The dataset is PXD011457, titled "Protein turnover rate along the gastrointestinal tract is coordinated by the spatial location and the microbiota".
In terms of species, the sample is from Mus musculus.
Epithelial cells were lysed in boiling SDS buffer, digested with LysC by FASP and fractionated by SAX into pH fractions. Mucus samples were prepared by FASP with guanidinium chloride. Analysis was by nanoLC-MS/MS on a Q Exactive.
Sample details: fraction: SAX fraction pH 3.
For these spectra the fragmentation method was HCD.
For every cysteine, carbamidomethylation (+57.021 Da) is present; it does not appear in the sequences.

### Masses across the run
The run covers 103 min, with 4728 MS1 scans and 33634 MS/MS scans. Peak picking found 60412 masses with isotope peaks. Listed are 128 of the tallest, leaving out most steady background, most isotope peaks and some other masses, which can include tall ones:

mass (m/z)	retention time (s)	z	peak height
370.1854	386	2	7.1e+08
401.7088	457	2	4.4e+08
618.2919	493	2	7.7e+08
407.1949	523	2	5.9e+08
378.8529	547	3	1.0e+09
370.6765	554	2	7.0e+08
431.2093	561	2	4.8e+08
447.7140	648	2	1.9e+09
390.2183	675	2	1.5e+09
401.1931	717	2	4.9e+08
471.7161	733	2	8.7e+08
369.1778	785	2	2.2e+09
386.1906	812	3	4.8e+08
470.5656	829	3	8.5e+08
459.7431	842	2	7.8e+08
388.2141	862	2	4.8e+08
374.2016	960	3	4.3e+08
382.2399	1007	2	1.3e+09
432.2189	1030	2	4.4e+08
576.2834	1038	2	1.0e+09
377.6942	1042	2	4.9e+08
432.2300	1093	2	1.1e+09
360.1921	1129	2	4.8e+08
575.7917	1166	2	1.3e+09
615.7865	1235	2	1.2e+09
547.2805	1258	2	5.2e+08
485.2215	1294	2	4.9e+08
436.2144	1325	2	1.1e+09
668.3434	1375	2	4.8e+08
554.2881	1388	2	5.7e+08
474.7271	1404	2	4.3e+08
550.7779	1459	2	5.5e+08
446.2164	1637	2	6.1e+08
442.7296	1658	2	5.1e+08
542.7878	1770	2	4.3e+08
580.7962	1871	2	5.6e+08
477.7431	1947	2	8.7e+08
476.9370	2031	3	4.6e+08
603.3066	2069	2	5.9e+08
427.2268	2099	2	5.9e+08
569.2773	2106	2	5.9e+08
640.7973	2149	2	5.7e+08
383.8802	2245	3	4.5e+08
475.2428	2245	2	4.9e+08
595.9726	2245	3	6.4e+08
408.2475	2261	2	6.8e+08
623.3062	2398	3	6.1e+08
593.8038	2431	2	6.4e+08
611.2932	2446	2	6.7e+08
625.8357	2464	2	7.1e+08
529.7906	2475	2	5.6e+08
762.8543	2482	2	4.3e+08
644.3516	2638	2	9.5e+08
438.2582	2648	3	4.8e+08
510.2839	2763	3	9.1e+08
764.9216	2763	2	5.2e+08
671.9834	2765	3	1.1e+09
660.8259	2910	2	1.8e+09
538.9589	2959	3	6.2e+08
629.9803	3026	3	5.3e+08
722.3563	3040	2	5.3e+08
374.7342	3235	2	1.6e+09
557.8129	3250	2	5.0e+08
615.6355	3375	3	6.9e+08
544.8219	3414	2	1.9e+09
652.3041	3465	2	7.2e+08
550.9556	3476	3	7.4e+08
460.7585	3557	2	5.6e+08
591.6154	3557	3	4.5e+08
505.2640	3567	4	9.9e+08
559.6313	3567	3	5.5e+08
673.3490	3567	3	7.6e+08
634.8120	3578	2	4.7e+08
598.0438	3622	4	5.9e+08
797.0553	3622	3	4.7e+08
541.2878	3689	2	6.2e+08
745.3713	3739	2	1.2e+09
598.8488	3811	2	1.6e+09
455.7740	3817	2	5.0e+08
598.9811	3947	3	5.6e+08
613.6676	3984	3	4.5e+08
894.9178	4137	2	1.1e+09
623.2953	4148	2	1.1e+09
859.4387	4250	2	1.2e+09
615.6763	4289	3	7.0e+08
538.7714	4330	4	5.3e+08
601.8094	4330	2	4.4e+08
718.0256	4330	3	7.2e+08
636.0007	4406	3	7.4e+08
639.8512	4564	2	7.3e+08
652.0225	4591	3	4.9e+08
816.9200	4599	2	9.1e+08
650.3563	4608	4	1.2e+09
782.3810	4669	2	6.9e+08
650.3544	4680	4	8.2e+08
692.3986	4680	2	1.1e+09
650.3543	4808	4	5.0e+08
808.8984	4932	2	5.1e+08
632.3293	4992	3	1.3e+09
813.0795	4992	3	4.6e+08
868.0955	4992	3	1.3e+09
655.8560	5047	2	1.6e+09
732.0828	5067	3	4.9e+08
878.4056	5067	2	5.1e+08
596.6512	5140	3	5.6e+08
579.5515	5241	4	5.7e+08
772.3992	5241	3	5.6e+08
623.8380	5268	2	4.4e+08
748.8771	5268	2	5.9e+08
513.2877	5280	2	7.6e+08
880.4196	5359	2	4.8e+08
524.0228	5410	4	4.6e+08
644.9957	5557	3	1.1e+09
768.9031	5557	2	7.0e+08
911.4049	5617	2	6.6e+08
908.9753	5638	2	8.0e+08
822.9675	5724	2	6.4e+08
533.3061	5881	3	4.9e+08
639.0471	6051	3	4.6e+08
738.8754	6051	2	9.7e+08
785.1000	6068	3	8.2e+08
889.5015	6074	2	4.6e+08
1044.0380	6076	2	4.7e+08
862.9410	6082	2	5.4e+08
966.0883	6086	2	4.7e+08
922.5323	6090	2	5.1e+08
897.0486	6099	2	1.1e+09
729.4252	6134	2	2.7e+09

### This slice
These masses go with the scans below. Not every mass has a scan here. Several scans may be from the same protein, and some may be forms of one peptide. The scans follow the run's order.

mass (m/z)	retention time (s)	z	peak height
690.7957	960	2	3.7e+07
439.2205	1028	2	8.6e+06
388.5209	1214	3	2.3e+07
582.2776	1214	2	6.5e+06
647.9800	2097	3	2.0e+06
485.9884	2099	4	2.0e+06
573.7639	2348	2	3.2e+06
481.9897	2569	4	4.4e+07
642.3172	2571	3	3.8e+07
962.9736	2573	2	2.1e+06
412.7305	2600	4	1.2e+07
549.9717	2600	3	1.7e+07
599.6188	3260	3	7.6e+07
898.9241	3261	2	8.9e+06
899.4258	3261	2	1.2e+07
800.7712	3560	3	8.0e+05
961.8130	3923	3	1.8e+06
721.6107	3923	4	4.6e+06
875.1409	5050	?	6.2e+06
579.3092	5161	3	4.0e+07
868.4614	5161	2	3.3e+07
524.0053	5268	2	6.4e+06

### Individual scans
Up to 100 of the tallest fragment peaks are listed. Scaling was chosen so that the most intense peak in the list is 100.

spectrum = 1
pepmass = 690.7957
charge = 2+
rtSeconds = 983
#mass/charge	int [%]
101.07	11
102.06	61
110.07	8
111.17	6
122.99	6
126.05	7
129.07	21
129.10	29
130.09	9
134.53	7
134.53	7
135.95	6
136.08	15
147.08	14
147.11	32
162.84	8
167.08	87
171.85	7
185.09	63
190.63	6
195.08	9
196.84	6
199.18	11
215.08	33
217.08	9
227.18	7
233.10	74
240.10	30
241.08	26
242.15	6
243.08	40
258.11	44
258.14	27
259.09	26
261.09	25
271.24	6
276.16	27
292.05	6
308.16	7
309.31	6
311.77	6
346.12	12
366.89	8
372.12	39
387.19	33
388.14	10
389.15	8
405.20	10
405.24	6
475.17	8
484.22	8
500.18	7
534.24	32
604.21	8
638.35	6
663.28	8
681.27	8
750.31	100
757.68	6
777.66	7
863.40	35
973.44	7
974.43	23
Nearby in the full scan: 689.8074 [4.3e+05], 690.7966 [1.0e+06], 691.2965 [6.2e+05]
Rank 1: EMEQISEEEEK (secure)
Protein: Harmonin (Ush1c, Q9ES64)
Labelled peaks: 750.31 = y6, 233.10 = a2, 102.06 = a1, 258.11 = internal EQ, 243.08 = b2-H2O, 372.12 = b3-H2O, 863.40 = y7, 387.19 = y3-H2O, 147.11 = y1, 534.24 = y4, 240.10 = internal EQ-H2O, 129.10 = y1-H2O, 258.14 = y2-H2O, 276.16 = y2, 259.09 = internal EE, 241.08 = internal EE-H2O, 261.09 = b2, 974.43 = y8-NH3, 346.12 = internal SEE, 101.07 = immonium Q, 405.20 = y3, 388.14 = internal EEE, 130.09 = y1-NH3, 217.08 = internal SE, 663.28 = y5, 389.15 = internal MEQ, 475.17 = internal SEEE, 973.44 = y8-H2O, 500.18 = b4-H2O, 242.15 = internal QI

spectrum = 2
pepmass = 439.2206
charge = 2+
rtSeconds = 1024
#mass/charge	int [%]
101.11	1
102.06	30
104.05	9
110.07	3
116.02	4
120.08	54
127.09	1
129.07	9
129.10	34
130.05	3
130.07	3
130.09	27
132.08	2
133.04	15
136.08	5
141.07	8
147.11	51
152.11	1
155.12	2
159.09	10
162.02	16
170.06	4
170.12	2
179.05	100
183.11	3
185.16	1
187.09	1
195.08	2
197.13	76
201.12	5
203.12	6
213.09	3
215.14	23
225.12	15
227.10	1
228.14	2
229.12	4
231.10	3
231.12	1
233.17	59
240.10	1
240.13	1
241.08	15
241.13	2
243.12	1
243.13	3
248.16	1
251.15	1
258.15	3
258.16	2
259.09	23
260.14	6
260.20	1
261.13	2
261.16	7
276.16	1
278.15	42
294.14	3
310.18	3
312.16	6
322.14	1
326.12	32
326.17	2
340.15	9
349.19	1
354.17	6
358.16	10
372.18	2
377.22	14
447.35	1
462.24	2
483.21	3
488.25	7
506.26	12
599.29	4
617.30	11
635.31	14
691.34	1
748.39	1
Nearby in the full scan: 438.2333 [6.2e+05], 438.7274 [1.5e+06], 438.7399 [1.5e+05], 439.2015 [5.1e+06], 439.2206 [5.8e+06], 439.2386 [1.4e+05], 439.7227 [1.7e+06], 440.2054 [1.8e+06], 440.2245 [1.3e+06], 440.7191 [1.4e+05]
Rank 1: ELEEVMK (secure)
Protein: Splicing regulatory glutamine/lysine-rich protein 1 (Srek1, Q8BZX4)
Labelled peaks: 147.11 = y1, 278.15 = y2, 129.10 = y1-H2O, 102.06 = a1, 130.09 = y1-NH3, 215.14 = a2, 225.12 = b2-H2O, 377.22 = y3, 635.31 = y5, 506.26 = y4, 617.30 = y5-H2O, 358.16 = internal EEV, 104.05 = immonium M, 340.15 = internal EEV-H2O, 488.25 = y4-H2O, 354.17 = b3-H2O, 260.14 = y2-H2O, 243.13 = b2, 483.21 = b4-H2O, 372.18 = b3, 261.13 = y2-NH3, 101.11 = immonium K, 748.39 = y6

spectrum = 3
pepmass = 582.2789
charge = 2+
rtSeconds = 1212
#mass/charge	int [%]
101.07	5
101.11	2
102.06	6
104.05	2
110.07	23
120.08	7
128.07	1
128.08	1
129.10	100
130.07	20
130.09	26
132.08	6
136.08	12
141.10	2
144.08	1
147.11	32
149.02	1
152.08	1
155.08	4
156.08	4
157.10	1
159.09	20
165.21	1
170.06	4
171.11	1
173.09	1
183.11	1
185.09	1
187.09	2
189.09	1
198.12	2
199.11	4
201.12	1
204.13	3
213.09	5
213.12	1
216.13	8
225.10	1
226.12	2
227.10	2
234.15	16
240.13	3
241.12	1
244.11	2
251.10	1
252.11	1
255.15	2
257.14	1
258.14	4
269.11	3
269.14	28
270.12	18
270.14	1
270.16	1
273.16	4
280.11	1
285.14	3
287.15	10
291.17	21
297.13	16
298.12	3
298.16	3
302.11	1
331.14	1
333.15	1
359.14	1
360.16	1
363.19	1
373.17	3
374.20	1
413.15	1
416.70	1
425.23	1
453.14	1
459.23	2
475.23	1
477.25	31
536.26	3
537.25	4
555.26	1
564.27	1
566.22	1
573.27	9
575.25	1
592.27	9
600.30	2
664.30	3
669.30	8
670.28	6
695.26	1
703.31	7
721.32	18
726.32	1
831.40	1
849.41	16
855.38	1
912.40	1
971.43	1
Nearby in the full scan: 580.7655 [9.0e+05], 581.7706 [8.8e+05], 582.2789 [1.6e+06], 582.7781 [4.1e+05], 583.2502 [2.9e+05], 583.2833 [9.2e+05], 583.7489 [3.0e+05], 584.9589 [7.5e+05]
Rank 1: QWKEDWGSK (secure)
Protein: a variant or close relative of Harmonin (Ush1c, Q9ES64)
Labelled peaks: 129.10 = y1-H2O, 147.11 = y1, 477.25 = y4, 130.09 = y1-NH3, 291.17 = y3, 159.09 = immonium W, 721.32 = y6, 234.15 = y2, 849.41 = y7, 297.13 = b2-H2O, 287.15 = a2, 592.27 = y5, 573.27 = prec-H2O(2+), 669.30 = b5-H2O, 216.13 = y2-H2O, 703.31 = y6-H2O, 102.06 = immonium E, 670.28 = b5-NH3, 101.07 = a1, 258.14 = internal KE, 273.16 = y3-H2O, 298.12 = b2-NH3, 373.17 = internal KED, 240.13 = internal KE-H2O, 101.11 = immonium K, 459.23 = y4-H2O, 244.11 = internal WG, 416.70 = y7-NH3(2+), 302.11 = internal DW, 831.40 = y7-H2O, 555.26 = b4-NH3, 359.14 = internal DWG, 912.40 = b7-H2O, 575.25 = y5-NH3, 331.14 = internal WGS, 425.23 = b3-H2O, 855.38 = b6-H2O

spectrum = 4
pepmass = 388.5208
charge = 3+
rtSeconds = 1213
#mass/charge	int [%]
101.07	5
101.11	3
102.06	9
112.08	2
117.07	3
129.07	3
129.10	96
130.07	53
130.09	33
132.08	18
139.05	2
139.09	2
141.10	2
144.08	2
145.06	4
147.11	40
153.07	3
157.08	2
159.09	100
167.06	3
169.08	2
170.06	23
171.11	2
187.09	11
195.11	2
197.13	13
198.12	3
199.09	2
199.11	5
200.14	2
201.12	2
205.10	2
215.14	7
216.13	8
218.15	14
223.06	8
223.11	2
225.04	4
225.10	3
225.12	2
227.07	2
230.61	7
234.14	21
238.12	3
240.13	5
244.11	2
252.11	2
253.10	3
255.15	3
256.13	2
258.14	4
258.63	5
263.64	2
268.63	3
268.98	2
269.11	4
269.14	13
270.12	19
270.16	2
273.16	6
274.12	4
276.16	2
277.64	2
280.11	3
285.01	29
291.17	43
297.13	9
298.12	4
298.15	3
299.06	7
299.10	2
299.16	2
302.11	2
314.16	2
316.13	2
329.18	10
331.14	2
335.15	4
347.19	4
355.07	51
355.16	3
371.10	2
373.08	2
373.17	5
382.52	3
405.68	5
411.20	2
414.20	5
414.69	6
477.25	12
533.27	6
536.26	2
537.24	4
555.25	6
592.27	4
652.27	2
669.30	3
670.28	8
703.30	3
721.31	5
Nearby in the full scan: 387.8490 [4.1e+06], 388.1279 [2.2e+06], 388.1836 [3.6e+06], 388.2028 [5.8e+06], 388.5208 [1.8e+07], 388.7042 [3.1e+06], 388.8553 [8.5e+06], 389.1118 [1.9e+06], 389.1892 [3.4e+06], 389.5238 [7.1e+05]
The same neutral mass as scan 3, in a different charge state and at about the same time. Shared peaks include scan 3's y1, y2, y3, y4, y5 and y6.
Rank 1: QWKEDWGSK (secure)
Protein: a variant or close relative of Harmonin (Ush1c, Q9ES64)
Labelled peaks: 159.09 = immonium W, 129.10 = y1-H2O, 291.17 = y3, 147.11 = y1, 130.09 = y1-NH3, 234.14 = y2, 477.25 = y4, 297.13 = b2-H2O, 102.06 = immonium E, 216.13 = y2-H2O, 670.28 = b5-NH3, 230.61 = y4-NH3(2+), 273.16 = y3-H2O, 555.25 = b4-NH3, 721.31 = y6, 373.17 = internal KED, 101.07 = a1, 592.27 = y5, 298.12 = b2-NH3, 335.15 = b5-H2O(2+), 382.52 = prec-H2O(3+), 703.30 = y6-H2O, 101.11 = immonium K, 355.16 = internal KED-H2O, 669.30 = b5-H2O, 331.14 = internal WGS, 277.64 = b4-H2O(2+)

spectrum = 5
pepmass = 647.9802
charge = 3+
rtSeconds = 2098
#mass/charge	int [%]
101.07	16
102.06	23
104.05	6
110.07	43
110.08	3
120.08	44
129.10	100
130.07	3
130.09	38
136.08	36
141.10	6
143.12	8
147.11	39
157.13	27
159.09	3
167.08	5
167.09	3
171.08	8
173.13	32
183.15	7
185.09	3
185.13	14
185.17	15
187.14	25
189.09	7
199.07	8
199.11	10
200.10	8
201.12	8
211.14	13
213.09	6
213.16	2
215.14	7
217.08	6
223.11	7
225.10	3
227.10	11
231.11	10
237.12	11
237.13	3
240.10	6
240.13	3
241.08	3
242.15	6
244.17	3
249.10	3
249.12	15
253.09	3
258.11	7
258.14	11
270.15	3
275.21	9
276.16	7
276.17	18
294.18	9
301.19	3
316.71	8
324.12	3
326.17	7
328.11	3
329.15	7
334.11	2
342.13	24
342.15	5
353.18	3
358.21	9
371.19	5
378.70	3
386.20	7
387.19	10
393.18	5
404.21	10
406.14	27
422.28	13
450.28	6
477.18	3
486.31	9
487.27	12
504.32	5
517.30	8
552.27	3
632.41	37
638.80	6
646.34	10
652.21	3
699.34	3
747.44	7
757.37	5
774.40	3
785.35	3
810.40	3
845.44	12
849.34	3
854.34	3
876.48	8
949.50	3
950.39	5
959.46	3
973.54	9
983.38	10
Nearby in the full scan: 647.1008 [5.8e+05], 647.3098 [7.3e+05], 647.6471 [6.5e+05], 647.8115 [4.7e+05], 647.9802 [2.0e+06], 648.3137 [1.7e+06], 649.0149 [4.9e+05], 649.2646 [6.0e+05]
Rank 1: EFM[Oxidation]AKEDTPEDPLFKK at M+1 (probable)
Protein: Dehydrogenase/reductase SDR family member 1 (Dhrs1, Q99L04)
Labelled peaks: 129.10 = y1-H2O, 120.08 = immonium F, 147.11 = y1, 130.09 = y1-NH3, 632.41 = y5, 406.14 = b3-H2O, 342.13 = internal PED, 102.06 = a1, 249.12 = a2, 422.28 = y3, 487.27 = y8(2+), 275.21 = y2, 486.31 = internal PLFK, 973.54 = y8, 358.21 = internal PLF, 316.71 = y5(2+), 876.48 = y7, 326.17 = internal DPL, 747.44 = y6, 104.05 = immonium M, 950.39 = b8-H2O, 849.34 = b7-H2O, 552.27 = internal PEDPL, 477.18 = b4-H2O, 699.34 = internal PEDPLF, 324.12 = internal PED-H2O

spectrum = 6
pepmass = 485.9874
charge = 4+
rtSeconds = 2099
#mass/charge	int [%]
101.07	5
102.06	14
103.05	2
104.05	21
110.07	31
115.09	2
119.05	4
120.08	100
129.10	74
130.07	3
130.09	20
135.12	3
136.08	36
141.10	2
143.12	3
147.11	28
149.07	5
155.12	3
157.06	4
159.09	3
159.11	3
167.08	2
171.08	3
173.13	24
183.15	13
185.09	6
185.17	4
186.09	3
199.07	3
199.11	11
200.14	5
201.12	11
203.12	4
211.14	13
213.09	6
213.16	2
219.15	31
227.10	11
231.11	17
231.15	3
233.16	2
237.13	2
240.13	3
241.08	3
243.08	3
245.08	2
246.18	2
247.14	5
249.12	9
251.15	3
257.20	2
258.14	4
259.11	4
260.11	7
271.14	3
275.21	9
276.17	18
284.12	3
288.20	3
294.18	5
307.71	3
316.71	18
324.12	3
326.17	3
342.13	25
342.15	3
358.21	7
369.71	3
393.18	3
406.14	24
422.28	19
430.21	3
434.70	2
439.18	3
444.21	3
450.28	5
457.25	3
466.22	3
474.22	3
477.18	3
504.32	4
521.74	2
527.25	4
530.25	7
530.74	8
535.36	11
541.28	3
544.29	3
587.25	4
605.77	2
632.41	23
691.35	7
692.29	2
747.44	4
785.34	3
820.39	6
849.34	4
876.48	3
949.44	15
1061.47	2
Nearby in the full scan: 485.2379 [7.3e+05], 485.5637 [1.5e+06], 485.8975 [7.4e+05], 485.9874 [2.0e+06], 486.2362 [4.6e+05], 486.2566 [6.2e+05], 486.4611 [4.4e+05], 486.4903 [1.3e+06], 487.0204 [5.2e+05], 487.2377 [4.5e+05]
Rank 1: EFM[Oxidation]AKEDTPEDPLFKK (probable)
Protein: Dehydrogenase/reductase SDR family member 1 (Dhrs1, Q99L04)
Labelled peaks: 120.08 = immonium F, 129.10 = y1-H2O, 147.11 = y1, 342.13 = internal PED, 406.14 = b3-H2O, 632.41 = y5, 104.05 = immonium M, 130.09 = y1-NH3, 422.28 = y3, 316.71 = y5(2+), 102.06 = a1, 535.36 = y4, 249.12 = a2, 275.21 = y2, 358.21 = internal PLF, 849.34 = b7-H2O, 259.11 = b2-H2O, 747.44 = y6, 326.17 = internal DPL, 876.48 = y7, 444.21 = internal AKED, 474.22 = internal KEDT, 477.18 = b4-H2O, 324.12 = internal PED-H2O, 439.18 = internal PEDP, 257.20 = y2-H2O

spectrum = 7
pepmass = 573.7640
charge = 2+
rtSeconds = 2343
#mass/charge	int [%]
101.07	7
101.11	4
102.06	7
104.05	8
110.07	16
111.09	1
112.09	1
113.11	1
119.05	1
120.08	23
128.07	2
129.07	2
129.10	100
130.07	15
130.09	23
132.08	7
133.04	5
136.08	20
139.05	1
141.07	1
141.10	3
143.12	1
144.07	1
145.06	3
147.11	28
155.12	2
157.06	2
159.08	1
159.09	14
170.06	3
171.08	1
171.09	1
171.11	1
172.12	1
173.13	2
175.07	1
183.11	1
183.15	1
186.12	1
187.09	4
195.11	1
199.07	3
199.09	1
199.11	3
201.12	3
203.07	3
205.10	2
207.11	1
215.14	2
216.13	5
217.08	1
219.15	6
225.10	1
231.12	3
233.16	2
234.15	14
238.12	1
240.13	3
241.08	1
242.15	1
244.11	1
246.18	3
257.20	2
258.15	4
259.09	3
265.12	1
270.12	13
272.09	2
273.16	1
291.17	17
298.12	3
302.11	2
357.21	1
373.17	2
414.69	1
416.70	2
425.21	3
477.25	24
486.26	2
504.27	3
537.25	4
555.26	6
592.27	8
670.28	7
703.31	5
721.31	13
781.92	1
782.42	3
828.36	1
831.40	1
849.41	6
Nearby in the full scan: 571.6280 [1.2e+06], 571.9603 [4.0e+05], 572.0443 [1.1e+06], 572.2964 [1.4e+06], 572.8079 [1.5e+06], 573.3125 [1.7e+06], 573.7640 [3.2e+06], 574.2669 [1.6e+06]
Against scan 4, the neutral mass is about 17.03 Da lighter. Shared peaks include scan 4's y1, y2, y3, y4, y5 and y6.
Rank 1: [Gln->pyro-Glu]-QWKEDWGSK (secure)
Protein: a variant or close relative of Harmonin (Ush1c, Q9ES64)
Labelled peaks: 129.10 = y1-H2O, 147.11 = y1, 477.25 = y4, 130.09 = y1-NH3, 291.17 = y3, 234.15 = y2, 159.09 = immonium W, 270.12 = a2, 721.31 = y6, 592.27 = y5, 670.28 = b5, 101.07 = immonium Q, 102.06 = immonium E, 849.41 = y7, 555.26 = b4, 216.13 = y2-H2O, 703.31 = y6-H2O, 101.11 = immonium K, 537.25 = b4-H2O, 425.21 = y7(2+), 298.12 = b2, 416.70 = y7-NH3(2+), 373.17 = internal KED, 273.16 = y3-H2O, 831.40 = y7-H2O

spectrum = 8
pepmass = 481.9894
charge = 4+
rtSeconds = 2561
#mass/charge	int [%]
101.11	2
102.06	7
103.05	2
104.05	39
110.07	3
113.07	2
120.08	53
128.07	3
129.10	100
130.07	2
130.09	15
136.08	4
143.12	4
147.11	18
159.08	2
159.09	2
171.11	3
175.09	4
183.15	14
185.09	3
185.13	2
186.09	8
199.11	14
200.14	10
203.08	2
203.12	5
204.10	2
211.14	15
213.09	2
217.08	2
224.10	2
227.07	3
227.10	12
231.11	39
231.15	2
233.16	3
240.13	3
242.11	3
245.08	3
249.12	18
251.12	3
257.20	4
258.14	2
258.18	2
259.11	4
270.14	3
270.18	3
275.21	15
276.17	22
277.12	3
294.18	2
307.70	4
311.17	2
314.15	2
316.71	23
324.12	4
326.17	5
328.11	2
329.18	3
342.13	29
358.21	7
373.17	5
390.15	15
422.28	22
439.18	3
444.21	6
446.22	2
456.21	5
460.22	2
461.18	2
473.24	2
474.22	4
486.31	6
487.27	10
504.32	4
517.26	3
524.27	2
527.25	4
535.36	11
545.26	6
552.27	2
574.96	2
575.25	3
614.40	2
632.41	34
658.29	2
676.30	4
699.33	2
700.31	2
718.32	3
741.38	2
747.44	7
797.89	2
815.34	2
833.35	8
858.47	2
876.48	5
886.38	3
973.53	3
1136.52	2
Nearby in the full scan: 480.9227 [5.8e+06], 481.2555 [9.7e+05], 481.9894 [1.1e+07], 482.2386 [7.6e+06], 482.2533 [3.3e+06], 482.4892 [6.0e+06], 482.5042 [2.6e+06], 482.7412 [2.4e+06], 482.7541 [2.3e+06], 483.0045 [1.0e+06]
Compared with scan 6, the neutral mass is about 15.99 Da lighter. Recurring here: that scan's y1, y2, y3, y4, y5, y5(2+), y6 and y7.
Rank 1: EFMAKEDTPEDPLFKK (secure)
Protein: Dehydrogenase/reductase SDR family member 1 (Dhrs1, Q99L04)
Labelled peaks: 129.10 = y1-H2O, 120.08 = immonium F, 104.05 = immonium M, 632.41 = y5, 342.13 = internal PED, 316.71 = y5(2+), 276.17 = internal FK, 422.28 = y3, 147.11 = y1, 249.12 = a2, 275.21 = y2, 211.14 = internal PL, 130.09 = y1-NH3, 390.15 = b3-H2O, 199.11 = internal TP, 183.15 = internal PL-CO, 227.10 = internal PE, 535.36 = y4, 200.14 = internal AK, 487.27 = y8(2+), 833.35 = b7-H2O, 747.44 = y6, 358.21 = internal PLF, 102.06 = a1, 444.21 = internal AKED, 486.31 = internal PLFK, 876.48 = y7, 373.17 = internal KED, 326.17 = internal DPL, 474.22 = internal KEDT, 257.20 = y2-H2O, 175.09 = internal MA-CO, 324.12 = internal PED-H2O, 259.11 = b2-H2O, 329.18 = internal AKE, 277.12 = b2, 245.08 = internal ED, 439.18 = internal PEDP, 240.13 = internal KE-H2O, 227.07 = internal ED-H2O, 171.11 = internal TP-CO, 973.53 = y8, 718.32 = b6-H2O, 185.09 = internal DP-CO, 552.27 = internal PEDPL, 461.18 = b4-H2O, 460.22 = internal MAKE, 858.47 = y7-H2O, 258.14 = internal KE, 101.11 = immonium K, 311.17 = internal AKE-H2O, 699.33 = internal PEDPLF, 213.09 = internal DP, 473.24 = internal DPLF, 203.08 = internal MA, 217.08 = internal DT, 258.18 = y2-NH3

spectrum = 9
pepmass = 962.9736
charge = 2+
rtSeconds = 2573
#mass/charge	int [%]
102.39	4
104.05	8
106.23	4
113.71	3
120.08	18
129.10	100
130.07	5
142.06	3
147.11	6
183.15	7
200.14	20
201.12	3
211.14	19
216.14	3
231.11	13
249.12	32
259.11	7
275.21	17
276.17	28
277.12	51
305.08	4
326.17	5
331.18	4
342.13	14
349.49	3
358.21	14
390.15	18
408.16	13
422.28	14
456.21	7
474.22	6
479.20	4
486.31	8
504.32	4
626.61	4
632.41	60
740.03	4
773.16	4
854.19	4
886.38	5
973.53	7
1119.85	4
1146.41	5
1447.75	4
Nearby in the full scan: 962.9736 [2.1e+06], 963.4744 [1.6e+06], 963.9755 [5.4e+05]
Same neutral mass as scan 8, in a different charge state and at about the same time. The peaks in common include scan 8's b2, y1, y2, y3, y5 and y8.
Rank 1: EFMAKEDTPEDPLFKK (secure)
Protein: Dehydrogenase/reductase SDR family member 1 (Dhrs1, Q99L04)
Labelled peaks: 129.10 = y1-H2O, 632.41 = y5, 277.12 = b2, 249.12 = a2, 276.17 = internal FK, 200.14 = internal AK, 211.14 = internal PL, 390.15 = b3-H2O, 120.08 = immonium F, 275.21 = y2, 342.13 = internal PED, 422.28 = y3, 358.21 = internal PLF, 408.16 = b3, 104.05 = immonium M, 486.31 = internal PLFK, 259.11 = b2-H2O, 183.15 = internal PL-CO, 973.53 = y8, 147.11 = y1, 474.22 = internal KEDT, 326.17 = internal DPL, 479.20 = b4, 331.18 = internal MAK

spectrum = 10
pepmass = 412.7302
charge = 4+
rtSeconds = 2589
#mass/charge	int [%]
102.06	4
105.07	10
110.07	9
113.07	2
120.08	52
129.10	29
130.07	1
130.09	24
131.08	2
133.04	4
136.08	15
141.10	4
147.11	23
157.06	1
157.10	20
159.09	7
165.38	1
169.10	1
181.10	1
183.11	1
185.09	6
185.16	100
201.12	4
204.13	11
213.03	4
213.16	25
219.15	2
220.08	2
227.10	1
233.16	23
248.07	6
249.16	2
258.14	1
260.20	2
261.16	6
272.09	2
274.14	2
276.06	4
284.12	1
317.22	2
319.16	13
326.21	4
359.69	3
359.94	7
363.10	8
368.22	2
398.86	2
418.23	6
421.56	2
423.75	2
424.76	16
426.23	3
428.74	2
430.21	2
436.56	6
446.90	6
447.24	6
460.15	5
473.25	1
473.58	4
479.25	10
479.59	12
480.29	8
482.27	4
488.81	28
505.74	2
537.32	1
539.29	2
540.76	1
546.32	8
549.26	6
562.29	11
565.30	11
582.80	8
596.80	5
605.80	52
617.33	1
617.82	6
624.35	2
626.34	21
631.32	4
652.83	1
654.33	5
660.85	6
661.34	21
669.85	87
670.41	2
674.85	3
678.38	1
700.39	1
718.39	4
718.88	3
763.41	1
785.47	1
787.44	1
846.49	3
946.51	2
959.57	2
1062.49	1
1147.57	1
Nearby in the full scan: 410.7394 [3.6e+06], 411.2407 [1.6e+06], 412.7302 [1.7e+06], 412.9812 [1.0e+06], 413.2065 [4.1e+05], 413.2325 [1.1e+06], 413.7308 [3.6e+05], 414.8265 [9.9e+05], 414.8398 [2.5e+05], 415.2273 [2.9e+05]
Rank 1: VLPSCDLARRYGLK (secure)
Protein: Dehydrogenase/reductase SDR family member 1 (Dhrs1, Q99L04)
Labelled peaks: 185.16 = a2, 669.85 = y11(2+), 129.10 = y1-H2O, 488.81 = y8(2+), 213.16 = b2, 130.09 = y1-NH3, 147.11 = y1, 626.34 = y10(2+), 661.34 = y11-NH3(2+), 157.10 = internal PS-CO, 136.08 = immonium Y, 479.59 = y12(3+) M+1, 479.25 = y12(3+), 480.29 = y8-NH3(2+), 546.32 = y9(2+), 363.10 = internal SCD, 248.07 = internal SC, 185.09 = internal PS, 447.24 = y11(3+) M+1, 660.85 = y11-H2O(2+), 617.82 = y10-NH3(2+), 446.90 = y11(3+), 460.15 = internal PSCD, 276.06 = internal CD, 326.21 = y8(3+), 133.04 = immonium C(cam), 846.49 = y7-NH3, 359.69 = y12(4+), 260.20 = y2, 220.08 = internal SC-CO, 423.75 = y7-NH3(2+), 317.22 = y3, 617.33 = y10-H2O(2+), 537.32 = y9-H2O(2+)

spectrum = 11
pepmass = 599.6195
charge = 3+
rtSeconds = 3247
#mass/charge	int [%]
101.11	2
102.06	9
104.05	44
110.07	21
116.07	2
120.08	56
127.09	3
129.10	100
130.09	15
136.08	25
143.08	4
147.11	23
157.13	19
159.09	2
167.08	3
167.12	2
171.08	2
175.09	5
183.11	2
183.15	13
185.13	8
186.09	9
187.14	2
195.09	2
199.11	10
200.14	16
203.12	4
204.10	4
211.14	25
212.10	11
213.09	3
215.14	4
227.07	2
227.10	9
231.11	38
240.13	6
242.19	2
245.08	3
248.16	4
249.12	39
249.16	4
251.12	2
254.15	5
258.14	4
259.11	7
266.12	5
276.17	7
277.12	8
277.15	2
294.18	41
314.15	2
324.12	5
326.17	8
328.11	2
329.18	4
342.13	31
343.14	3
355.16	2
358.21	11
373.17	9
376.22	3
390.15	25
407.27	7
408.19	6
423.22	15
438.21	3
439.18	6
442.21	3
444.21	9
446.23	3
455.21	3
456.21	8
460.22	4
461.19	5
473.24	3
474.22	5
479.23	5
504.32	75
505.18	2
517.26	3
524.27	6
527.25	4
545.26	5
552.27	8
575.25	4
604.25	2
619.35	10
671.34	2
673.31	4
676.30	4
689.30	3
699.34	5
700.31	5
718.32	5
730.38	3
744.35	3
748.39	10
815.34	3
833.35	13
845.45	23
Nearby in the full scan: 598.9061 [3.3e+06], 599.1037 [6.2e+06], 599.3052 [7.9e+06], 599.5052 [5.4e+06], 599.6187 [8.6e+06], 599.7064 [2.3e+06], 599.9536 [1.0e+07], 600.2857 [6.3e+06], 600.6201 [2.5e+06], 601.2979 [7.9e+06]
Relative to scan 8, the neutral mass is about 128.09 Da lighter. Shared peaks include scan 8's b2 and y1. Shifted by that mass: that scan's y3 to 294.18 (y2 here), y4 to 407.27 (y3 here), y5 to 504.32 (y4 here), y6 to 619.35 (y5 here), y7 to 748.39 (y6 here).
Rank 1: EFMAKEDTPEDPLFK (secure)
Protein: Dehydrogenase/reductase SDR family member 1 (Dhrs1, Q99L04)
Labelled peaks: 129.10 = y1-H2O, 504.32 = y4, 120.08 = immonium F, 104.05 = immonium M, 294.18 = y2, 249.12 = a2, 342.13 = internal PED, 390.15 = b3-H2O, 211.14 = internal PL, 147.11 = y1, 845.45 = y7, 200.14 = internal AK, 130.09 = y1-NH3, 423.22 = y7(2+), 833.35 = b7-H2O, 183.15 = internal PL-CO, 358.21 = internal PLF, 199.11 = internal TP, 619.35 = y5, 748.39 = y6, 102.06 = a1, 227.10 = internal PE, 444.21 = internal AKED, 373.17 = internal KED, 277.12 = b2, 326.17 = internal DPL, 552.27 = internal PEDPL, 276.17 = y2-H2O, 407.27 = y3, 259.11 = b2-H2O, 240.13 = internal KE-H2O, 439.18 = internal PEDP, 324.12 = internal PED-H2O, 718.32 = b6-H2O, 474.22 = internal KEDT, 699.34 = internal PEDPLF, 461.19 = b4-H2O, 460.22 = internal MAKE, 329.18 = internal AKE, 258.14 = internal KE, 730.38 = y6-H2O, 245.08 = internal ED, 213.09 = internal DP, 455.21 = internal EDPL, 473.24 = internal DPLF, 355.16 = internal KED-H2O, 227.07 = internal ED-H2O, 277.15 = y2-NH3, 101.11 = immonium K

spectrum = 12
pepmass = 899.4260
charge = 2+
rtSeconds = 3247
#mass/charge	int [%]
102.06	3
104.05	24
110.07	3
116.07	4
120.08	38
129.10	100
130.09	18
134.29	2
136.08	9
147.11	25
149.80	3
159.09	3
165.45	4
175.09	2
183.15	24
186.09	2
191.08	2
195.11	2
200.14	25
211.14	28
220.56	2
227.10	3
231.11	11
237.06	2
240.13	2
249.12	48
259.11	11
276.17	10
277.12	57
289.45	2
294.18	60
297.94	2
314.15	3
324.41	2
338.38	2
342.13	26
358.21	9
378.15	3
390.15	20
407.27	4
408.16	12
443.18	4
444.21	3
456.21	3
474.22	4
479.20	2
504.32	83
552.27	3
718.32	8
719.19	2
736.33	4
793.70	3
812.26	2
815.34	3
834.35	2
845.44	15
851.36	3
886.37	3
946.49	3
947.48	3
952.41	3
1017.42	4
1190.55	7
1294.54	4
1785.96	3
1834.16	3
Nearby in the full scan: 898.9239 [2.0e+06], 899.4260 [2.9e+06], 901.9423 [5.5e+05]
Rank 1: EFMAKEDTPEDPLFK at M+1 (secure)
Protein: Dehydrogenase/reductase SDR family member 1 (Dhrs1, Q99L04)
Labelled peaks: 129.10 = y1-H2O, 504.32 = y4, 294.18 = y2, 277.12 = b2, 249.12 = a2, 120.08 = immonium F, 211.14 = internal PL, 342.13 = internal PED, 147.11 = y1, 200.14 = internal AK, 104.05 = immonium M, 183.15 = internal PL-CO, 390.15 = b3-H2O, 130.09 = y1-NH3, 845.44 = y7, 408.16 = b3, 259.11 = b2-H2O, 276.17 = y2-H2O, 358.21 = internal PLF, 718.32 = b6-H2O, 1190.55 = y10, 736.33 = b6, 407.27 = y3, 443.18 = internal EDTP, 474.22 = internal KEDT, 952.41 = b8, 947.48 = y8 M+1, 552.27 = internal PEDPL, 444.21 = internal AKED, 851.36 = b7, 227.10 = internal PE, 102.06 = a1, 946.49 = y8, 479.20 = b4

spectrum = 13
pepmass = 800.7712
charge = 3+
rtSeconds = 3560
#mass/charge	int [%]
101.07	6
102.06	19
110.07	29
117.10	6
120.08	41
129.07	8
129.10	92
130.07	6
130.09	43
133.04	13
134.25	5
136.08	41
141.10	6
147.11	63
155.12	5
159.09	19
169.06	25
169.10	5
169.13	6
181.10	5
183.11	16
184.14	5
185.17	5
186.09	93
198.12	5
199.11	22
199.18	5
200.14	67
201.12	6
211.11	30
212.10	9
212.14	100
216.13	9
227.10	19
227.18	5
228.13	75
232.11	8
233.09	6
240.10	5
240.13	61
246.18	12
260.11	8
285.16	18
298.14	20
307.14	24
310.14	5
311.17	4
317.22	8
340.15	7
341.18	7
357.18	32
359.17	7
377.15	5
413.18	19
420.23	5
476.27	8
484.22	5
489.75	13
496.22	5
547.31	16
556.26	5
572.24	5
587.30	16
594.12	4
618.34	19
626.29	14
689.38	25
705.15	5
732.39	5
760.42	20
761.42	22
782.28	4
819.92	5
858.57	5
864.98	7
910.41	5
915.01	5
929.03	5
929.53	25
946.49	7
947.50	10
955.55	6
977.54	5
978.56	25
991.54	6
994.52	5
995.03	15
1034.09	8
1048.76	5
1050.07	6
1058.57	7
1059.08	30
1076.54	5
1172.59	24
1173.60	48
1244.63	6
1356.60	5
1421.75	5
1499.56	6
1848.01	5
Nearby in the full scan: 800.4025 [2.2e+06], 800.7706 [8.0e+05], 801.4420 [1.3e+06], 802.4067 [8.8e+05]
Rank 1: GQVCVVTGASRGIGRGIALQLCK (probable)
Protein: Dehydrogenase/reductase SDR family member 1 (Dhrs1, Q99L04)
Labelled peaks: 186.09 = b2, 129.10 = y1-H2O, 228.13 = internal GIG, 147.11 = y1, 130.09 = y1-NH3, 978.56 = y19(2+), 169.06 = b2-NH3, 307.14 = y2, 1172.59 = b12, 285.16 = b3, 626.29 = b6-NH3, 133.04 = immonium C(cam), 359.17 = internal VCV, 1058.57 = y20(2+), 1050.07 = y20-NH3(2+), 101.07 = immonium Q, 929.03 = y18(2+), 420.23 = y3

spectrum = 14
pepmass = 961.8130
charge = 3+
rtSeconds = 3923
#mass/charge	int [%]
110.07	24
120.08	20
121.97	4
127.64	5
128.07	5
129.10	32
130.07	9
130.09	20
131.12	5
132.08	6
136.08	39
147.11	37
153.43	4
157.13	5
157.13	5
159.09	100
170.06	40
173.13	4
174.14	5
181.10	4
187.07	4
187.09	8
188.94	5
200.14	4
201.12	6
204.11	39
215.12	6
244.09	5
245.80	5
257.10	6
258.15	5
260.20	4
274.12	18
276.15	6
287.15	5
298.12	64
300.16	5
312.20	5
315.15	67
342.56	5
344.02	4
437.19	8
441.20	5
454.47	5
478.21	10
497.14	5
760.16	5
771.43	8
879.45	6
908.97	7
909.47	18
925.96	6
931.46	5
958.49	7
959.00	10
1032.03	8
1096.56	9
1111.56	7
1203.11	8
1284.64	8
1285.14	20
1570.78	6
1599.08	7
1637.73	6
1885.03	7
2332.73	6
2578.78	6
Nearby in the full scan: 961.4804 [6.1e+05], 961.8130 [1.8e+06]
Rank 1: WQYVDQFVSESGGVRGGLGSPGNRTTK at M+1 (uncertain)
Protein: Harmonin (Ush1c, Q9ES64), if the peptide is right
Labelled peaks: 159.09 = immonium W, 315.15 = b2, 298.12 = b2-NH3, 136.08 = immonium Y, 147.11 = y1, 129.10 = y1-H2O, 1285.14 = y25(2+) M+1, 130.09 = y1-NH3, 120.08 = immonium F, 909.47 = y19(2+) M+1, 959.00 = y20(2+) M+1, 478.21 = b3, 1032.03 = y21(2+), 1284.64 = y25(2+), 1203.11 = y24(2+), 908.97 = y19(2+), 958.49 = y20(2+), 258.15 = internal LGS, 244.09 = internal DQ, 287.15 = a2

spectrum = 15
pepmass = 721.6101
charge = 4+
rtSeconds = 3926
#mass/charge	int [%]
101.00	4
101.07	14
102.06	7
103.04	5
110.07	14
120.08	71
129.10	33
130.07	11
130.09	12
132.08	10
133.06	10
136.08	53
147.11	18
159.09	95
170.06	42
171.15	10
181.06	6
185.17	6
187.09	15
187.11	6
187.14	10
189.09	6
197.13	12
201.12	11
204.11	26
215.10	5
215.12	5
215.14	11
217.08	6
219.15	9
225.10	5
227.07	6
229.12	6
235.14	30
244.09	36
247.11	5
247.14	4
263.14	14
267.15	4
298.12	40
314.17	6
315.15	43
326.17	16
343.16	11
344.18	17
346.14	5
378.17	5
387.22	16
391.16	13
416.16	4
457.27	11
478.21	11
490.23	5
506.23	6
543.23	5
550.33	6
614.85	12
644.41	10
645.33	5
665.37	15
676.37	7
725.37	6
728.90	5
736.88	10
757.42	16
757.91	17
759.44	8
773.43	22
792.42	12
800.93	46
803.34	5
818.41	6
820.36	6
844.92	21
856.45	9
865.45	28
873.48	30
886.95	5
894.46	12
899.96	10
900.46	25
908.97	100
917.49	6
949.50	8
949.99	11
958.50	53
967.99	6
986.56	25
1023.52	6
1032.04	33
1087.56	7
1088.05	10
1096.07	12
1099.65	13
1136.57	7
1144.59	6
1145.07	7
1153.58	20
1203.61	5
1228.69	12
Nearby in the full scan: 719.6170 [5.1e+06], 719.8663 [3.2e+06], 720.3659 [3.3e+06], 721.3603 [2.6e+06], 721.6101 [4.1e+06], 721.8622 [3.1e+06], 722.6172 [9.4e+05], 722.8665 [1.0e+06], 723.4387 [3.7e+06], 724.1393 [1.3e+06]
Rank 1: WQYVDQFVSESGGVRGGLGSPGNRTTK at M+1 (secure)
Protein: Harmonin (Ush1c, Q9ES64)
Labelled peaks: 908.97 = y19(2+), 159.09 = immonium W, 120.08 = immonium F, 958.50 = y20(2+), 136.08 = immonium Y, 800.93 = y17(2+), 315.15 = b2, 298.12 = b2-NH3, 244.09 = internal DQ, 1032.04 = y21(2+), 129.10 = y1-H2O, 235.14 = internal YV-CO, 865.45 = y18(2+), 900.46 = y9-NH3, 773.43 = y7, 1153.58 = y23(2+), 147.11 = y1, 757.91 = y16(2+) M+1, 387.22 = y7(2+), 757.42 = y16(2+), 101.07 = immonium Q, 263.14 = internal YV, 391.16 = internal DQF, 1096.07 = y22(2+), 792.42 = y17-NH3(2+), 130.09 = y1-NH3, 343.16 = internal VDQ, 478.21 = b3, 949.99 = y20-NH3(2+), 1088.05 = y22-NH3(2+) M+1, 899.96 = y19-H2O(2+), 219.15 = internal FV-CO, 856.45 = y18-H2O(2+), 949.50 = y20-H2O(2+), 676.37 = y6, 102.06 = immonium E, 1087.56 = y22-NH3(2+), 1145.07 = y23-NH3(2+), 1023.52 = y21-NH3(2+), 820.36 = b6, 187.11 = internal VS, 189.09 = internal SE-CO, 917.49 = y9, 217.08 = internal SE, 506.23 = internal QYVD, 215.10 = internal VD, 378.17 = internal YVD, 490.23 = internal VDQF, 803.34 = b6-NH3, 728.90 = y15(2+), 247.14 = internal FV

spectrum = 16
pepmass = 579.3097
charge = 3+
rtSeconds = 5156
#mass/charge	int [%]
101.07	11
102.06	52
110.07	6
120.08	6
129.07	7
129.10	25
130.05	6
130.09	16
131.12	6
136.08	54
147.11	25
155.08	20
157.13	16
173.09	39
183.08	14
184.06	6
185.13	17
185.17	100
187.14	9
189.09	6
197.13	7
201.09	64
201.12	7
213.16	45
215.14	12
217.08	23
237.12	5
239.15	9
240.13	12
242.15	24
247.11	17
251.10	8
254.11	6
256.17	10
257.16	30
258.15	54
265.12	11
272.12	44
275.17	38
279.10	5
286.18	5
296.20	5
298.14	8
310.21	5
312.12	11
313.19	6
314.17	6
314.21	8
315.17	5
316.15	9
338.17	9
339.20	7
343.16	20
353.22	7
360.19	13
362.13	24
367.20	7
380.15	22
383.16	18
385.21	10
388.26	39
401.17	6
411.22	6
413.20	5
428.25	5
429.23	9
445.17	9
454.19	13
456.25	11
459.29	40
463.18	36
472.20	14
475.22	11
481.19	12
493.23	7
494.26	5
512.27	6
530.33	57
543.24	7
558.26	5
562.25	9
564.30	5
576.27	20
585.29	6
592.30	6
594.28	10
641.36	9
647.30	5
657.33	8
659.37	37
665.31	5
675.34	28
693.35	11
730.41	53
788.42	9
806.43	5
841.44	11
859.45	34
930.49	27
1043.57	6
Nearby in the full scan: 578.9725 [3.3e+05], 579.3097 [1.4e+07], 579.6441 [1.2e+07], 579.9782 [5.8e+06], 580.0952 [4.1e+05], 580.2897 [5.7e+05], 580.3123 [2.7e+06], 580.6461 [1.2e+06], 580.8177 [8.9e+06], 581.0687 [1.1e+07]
Rank 1: IVTDYTLAEAEAALQK (secure)
Protein: Harmonin (Ush1c, Q9ES64)
Labelled peaks: 185.17 = a2, 201.09 = internal AE, 530.33 = y5, 136.08 = immonium Y, 258.15 = y2-NH3, 730.41 = y7, 102.06 = immonium E, 213.16 = b2, 272.12 = internal AEA, 459.29 = y4, 388.26 = y3, 173.09 = internal AE-CO, 275.17 = y2, 659.37 = y6, 859.45 = y8, 257.16 = y2-H2O, 675.34 = b6-H2O, 930.49 = y9, 129.10 = y1-H2O, 147.11 = y1, 242.15 = internal LQ, 362.13 = internal TDY-H2O, 217.08 = internal TD, 380.15 = internal TDY, 343.16 = internal AEAA, 185.13 = internal LA, 247.11 = internal YT-H2O, 157.13 = internal LA-CO, 130.09 = y1-NH3, 183.08 = internal AE-H2O, 481.19 = internal TDYT, 215.14 = internal TL, 101.07 = immonium Q, 693.35 = b6, 265.12 = internal YT, 841.44 = y8-H2O, 385.21 = internal LAEA, 256.17 = internal AAL, 641.36 = y6-H2O, 316.15 = internal VTD, 429.23 = b4, 187.14 = internal TL-CO, 788.42 = b7-H2O, 314.21 = b3, 298.14 = internal VTD-H2O, 251.10 = internal DY-CO, 197.13 = internal TL-H2O, 493.23 = internal DYTL, 201.12 = internal VT, 313.19 = internal ALQ, 592.30 = b5, 314.17 = internal LAE, 411.22 = b4-H2O, 1043.57 = y10, 254.11 = internal AEA-H2O, 189.09 = internal TD-CO, 401.17 = internal AEAE, 237.12 = internal YT-CO, 296.20 = b3-H2O, 806.43 = b7, 286.18 = internal TLA, 279.10 = internal DY, 564.30 = y11-NH3(2+)

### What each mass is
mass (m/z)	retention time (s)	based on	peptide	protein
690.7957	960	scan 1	EMEQISEEEEK	Ush1c
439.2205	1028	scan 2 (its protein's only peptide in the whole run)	ELEEVMK	Srek1 (rests on one peptide)
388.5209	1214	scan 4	QWKEDWGSK	a variant or close relative of Ush1c
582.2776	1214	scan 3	QWKEDWGSK	a variant or close relative of Ush1c
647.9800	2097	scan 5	EFM[Oxidation]AKEDTPEDPLFKK at M+1	Dhrs1
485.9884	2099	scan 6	EFM[Oxidation]AKEDTPEDPLFKK	Dhrs1
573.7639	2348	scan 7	[Gln->pyro-Glu]-QWKEDWGSK	a variant or close relative of Ush1c
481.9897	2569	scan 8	EFMAKEDTPEDPLFKK	Dhrs1
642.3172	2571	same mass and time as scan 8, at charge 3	EFMAKEDTPEDPLFKK	Dhrs1
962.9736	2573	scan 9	EFMAKEDTPEDPLFKK	Dhrs1
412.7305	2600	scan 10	VLPSCDLARRYGLK	Dhrs1
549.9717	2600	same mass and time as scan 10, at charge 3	VLPSCDLARRYGLK	Dhrs1
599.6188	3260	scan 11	EFMAKEDTPEDPLFK	Dhrs1
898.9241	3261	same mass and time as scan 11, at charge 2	EFMAKEDTPEDPLFK	Dhrs1
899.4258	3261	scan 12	EFMAKEDTPEDPLFK at M+1	Dhrs1
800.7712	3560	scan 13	GQVCVVTGASRGIGRGIALQLCK	Dhrs1
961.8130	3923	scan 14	WQYVDQFVSESGGVRGGLGSPGNRTTK at M+1 (uncertain)	Ush1c, if the peptide is right
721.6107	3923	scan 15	WQYVDQFVSESGGVRGGLGSPGNRTTK at M+1	Ush1c
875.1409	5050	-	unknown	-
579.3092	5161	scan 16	IVTDYTLAEAEAALQK	Ush1c
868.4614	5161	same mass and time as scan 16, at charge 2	IVTDYTLAEAEAALQK	Ush1c
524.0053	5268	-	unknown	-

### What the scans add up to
- Scans 1, 3, 4, 7, 15 and 16: 4 peptides of Harmonin (Ush1c, Q9ES64) or of its close relatives. Scan 14 may belong here too.
- Scans 5, 6, 8, 9, 10, 11, 12 and 13: 4 peptides of Dehydrogenase/reductase SDR family member 1 (Dhrs1, Q99L04). These scans cover residues 7-29, 203-218 and 252-265 of its 313 residues.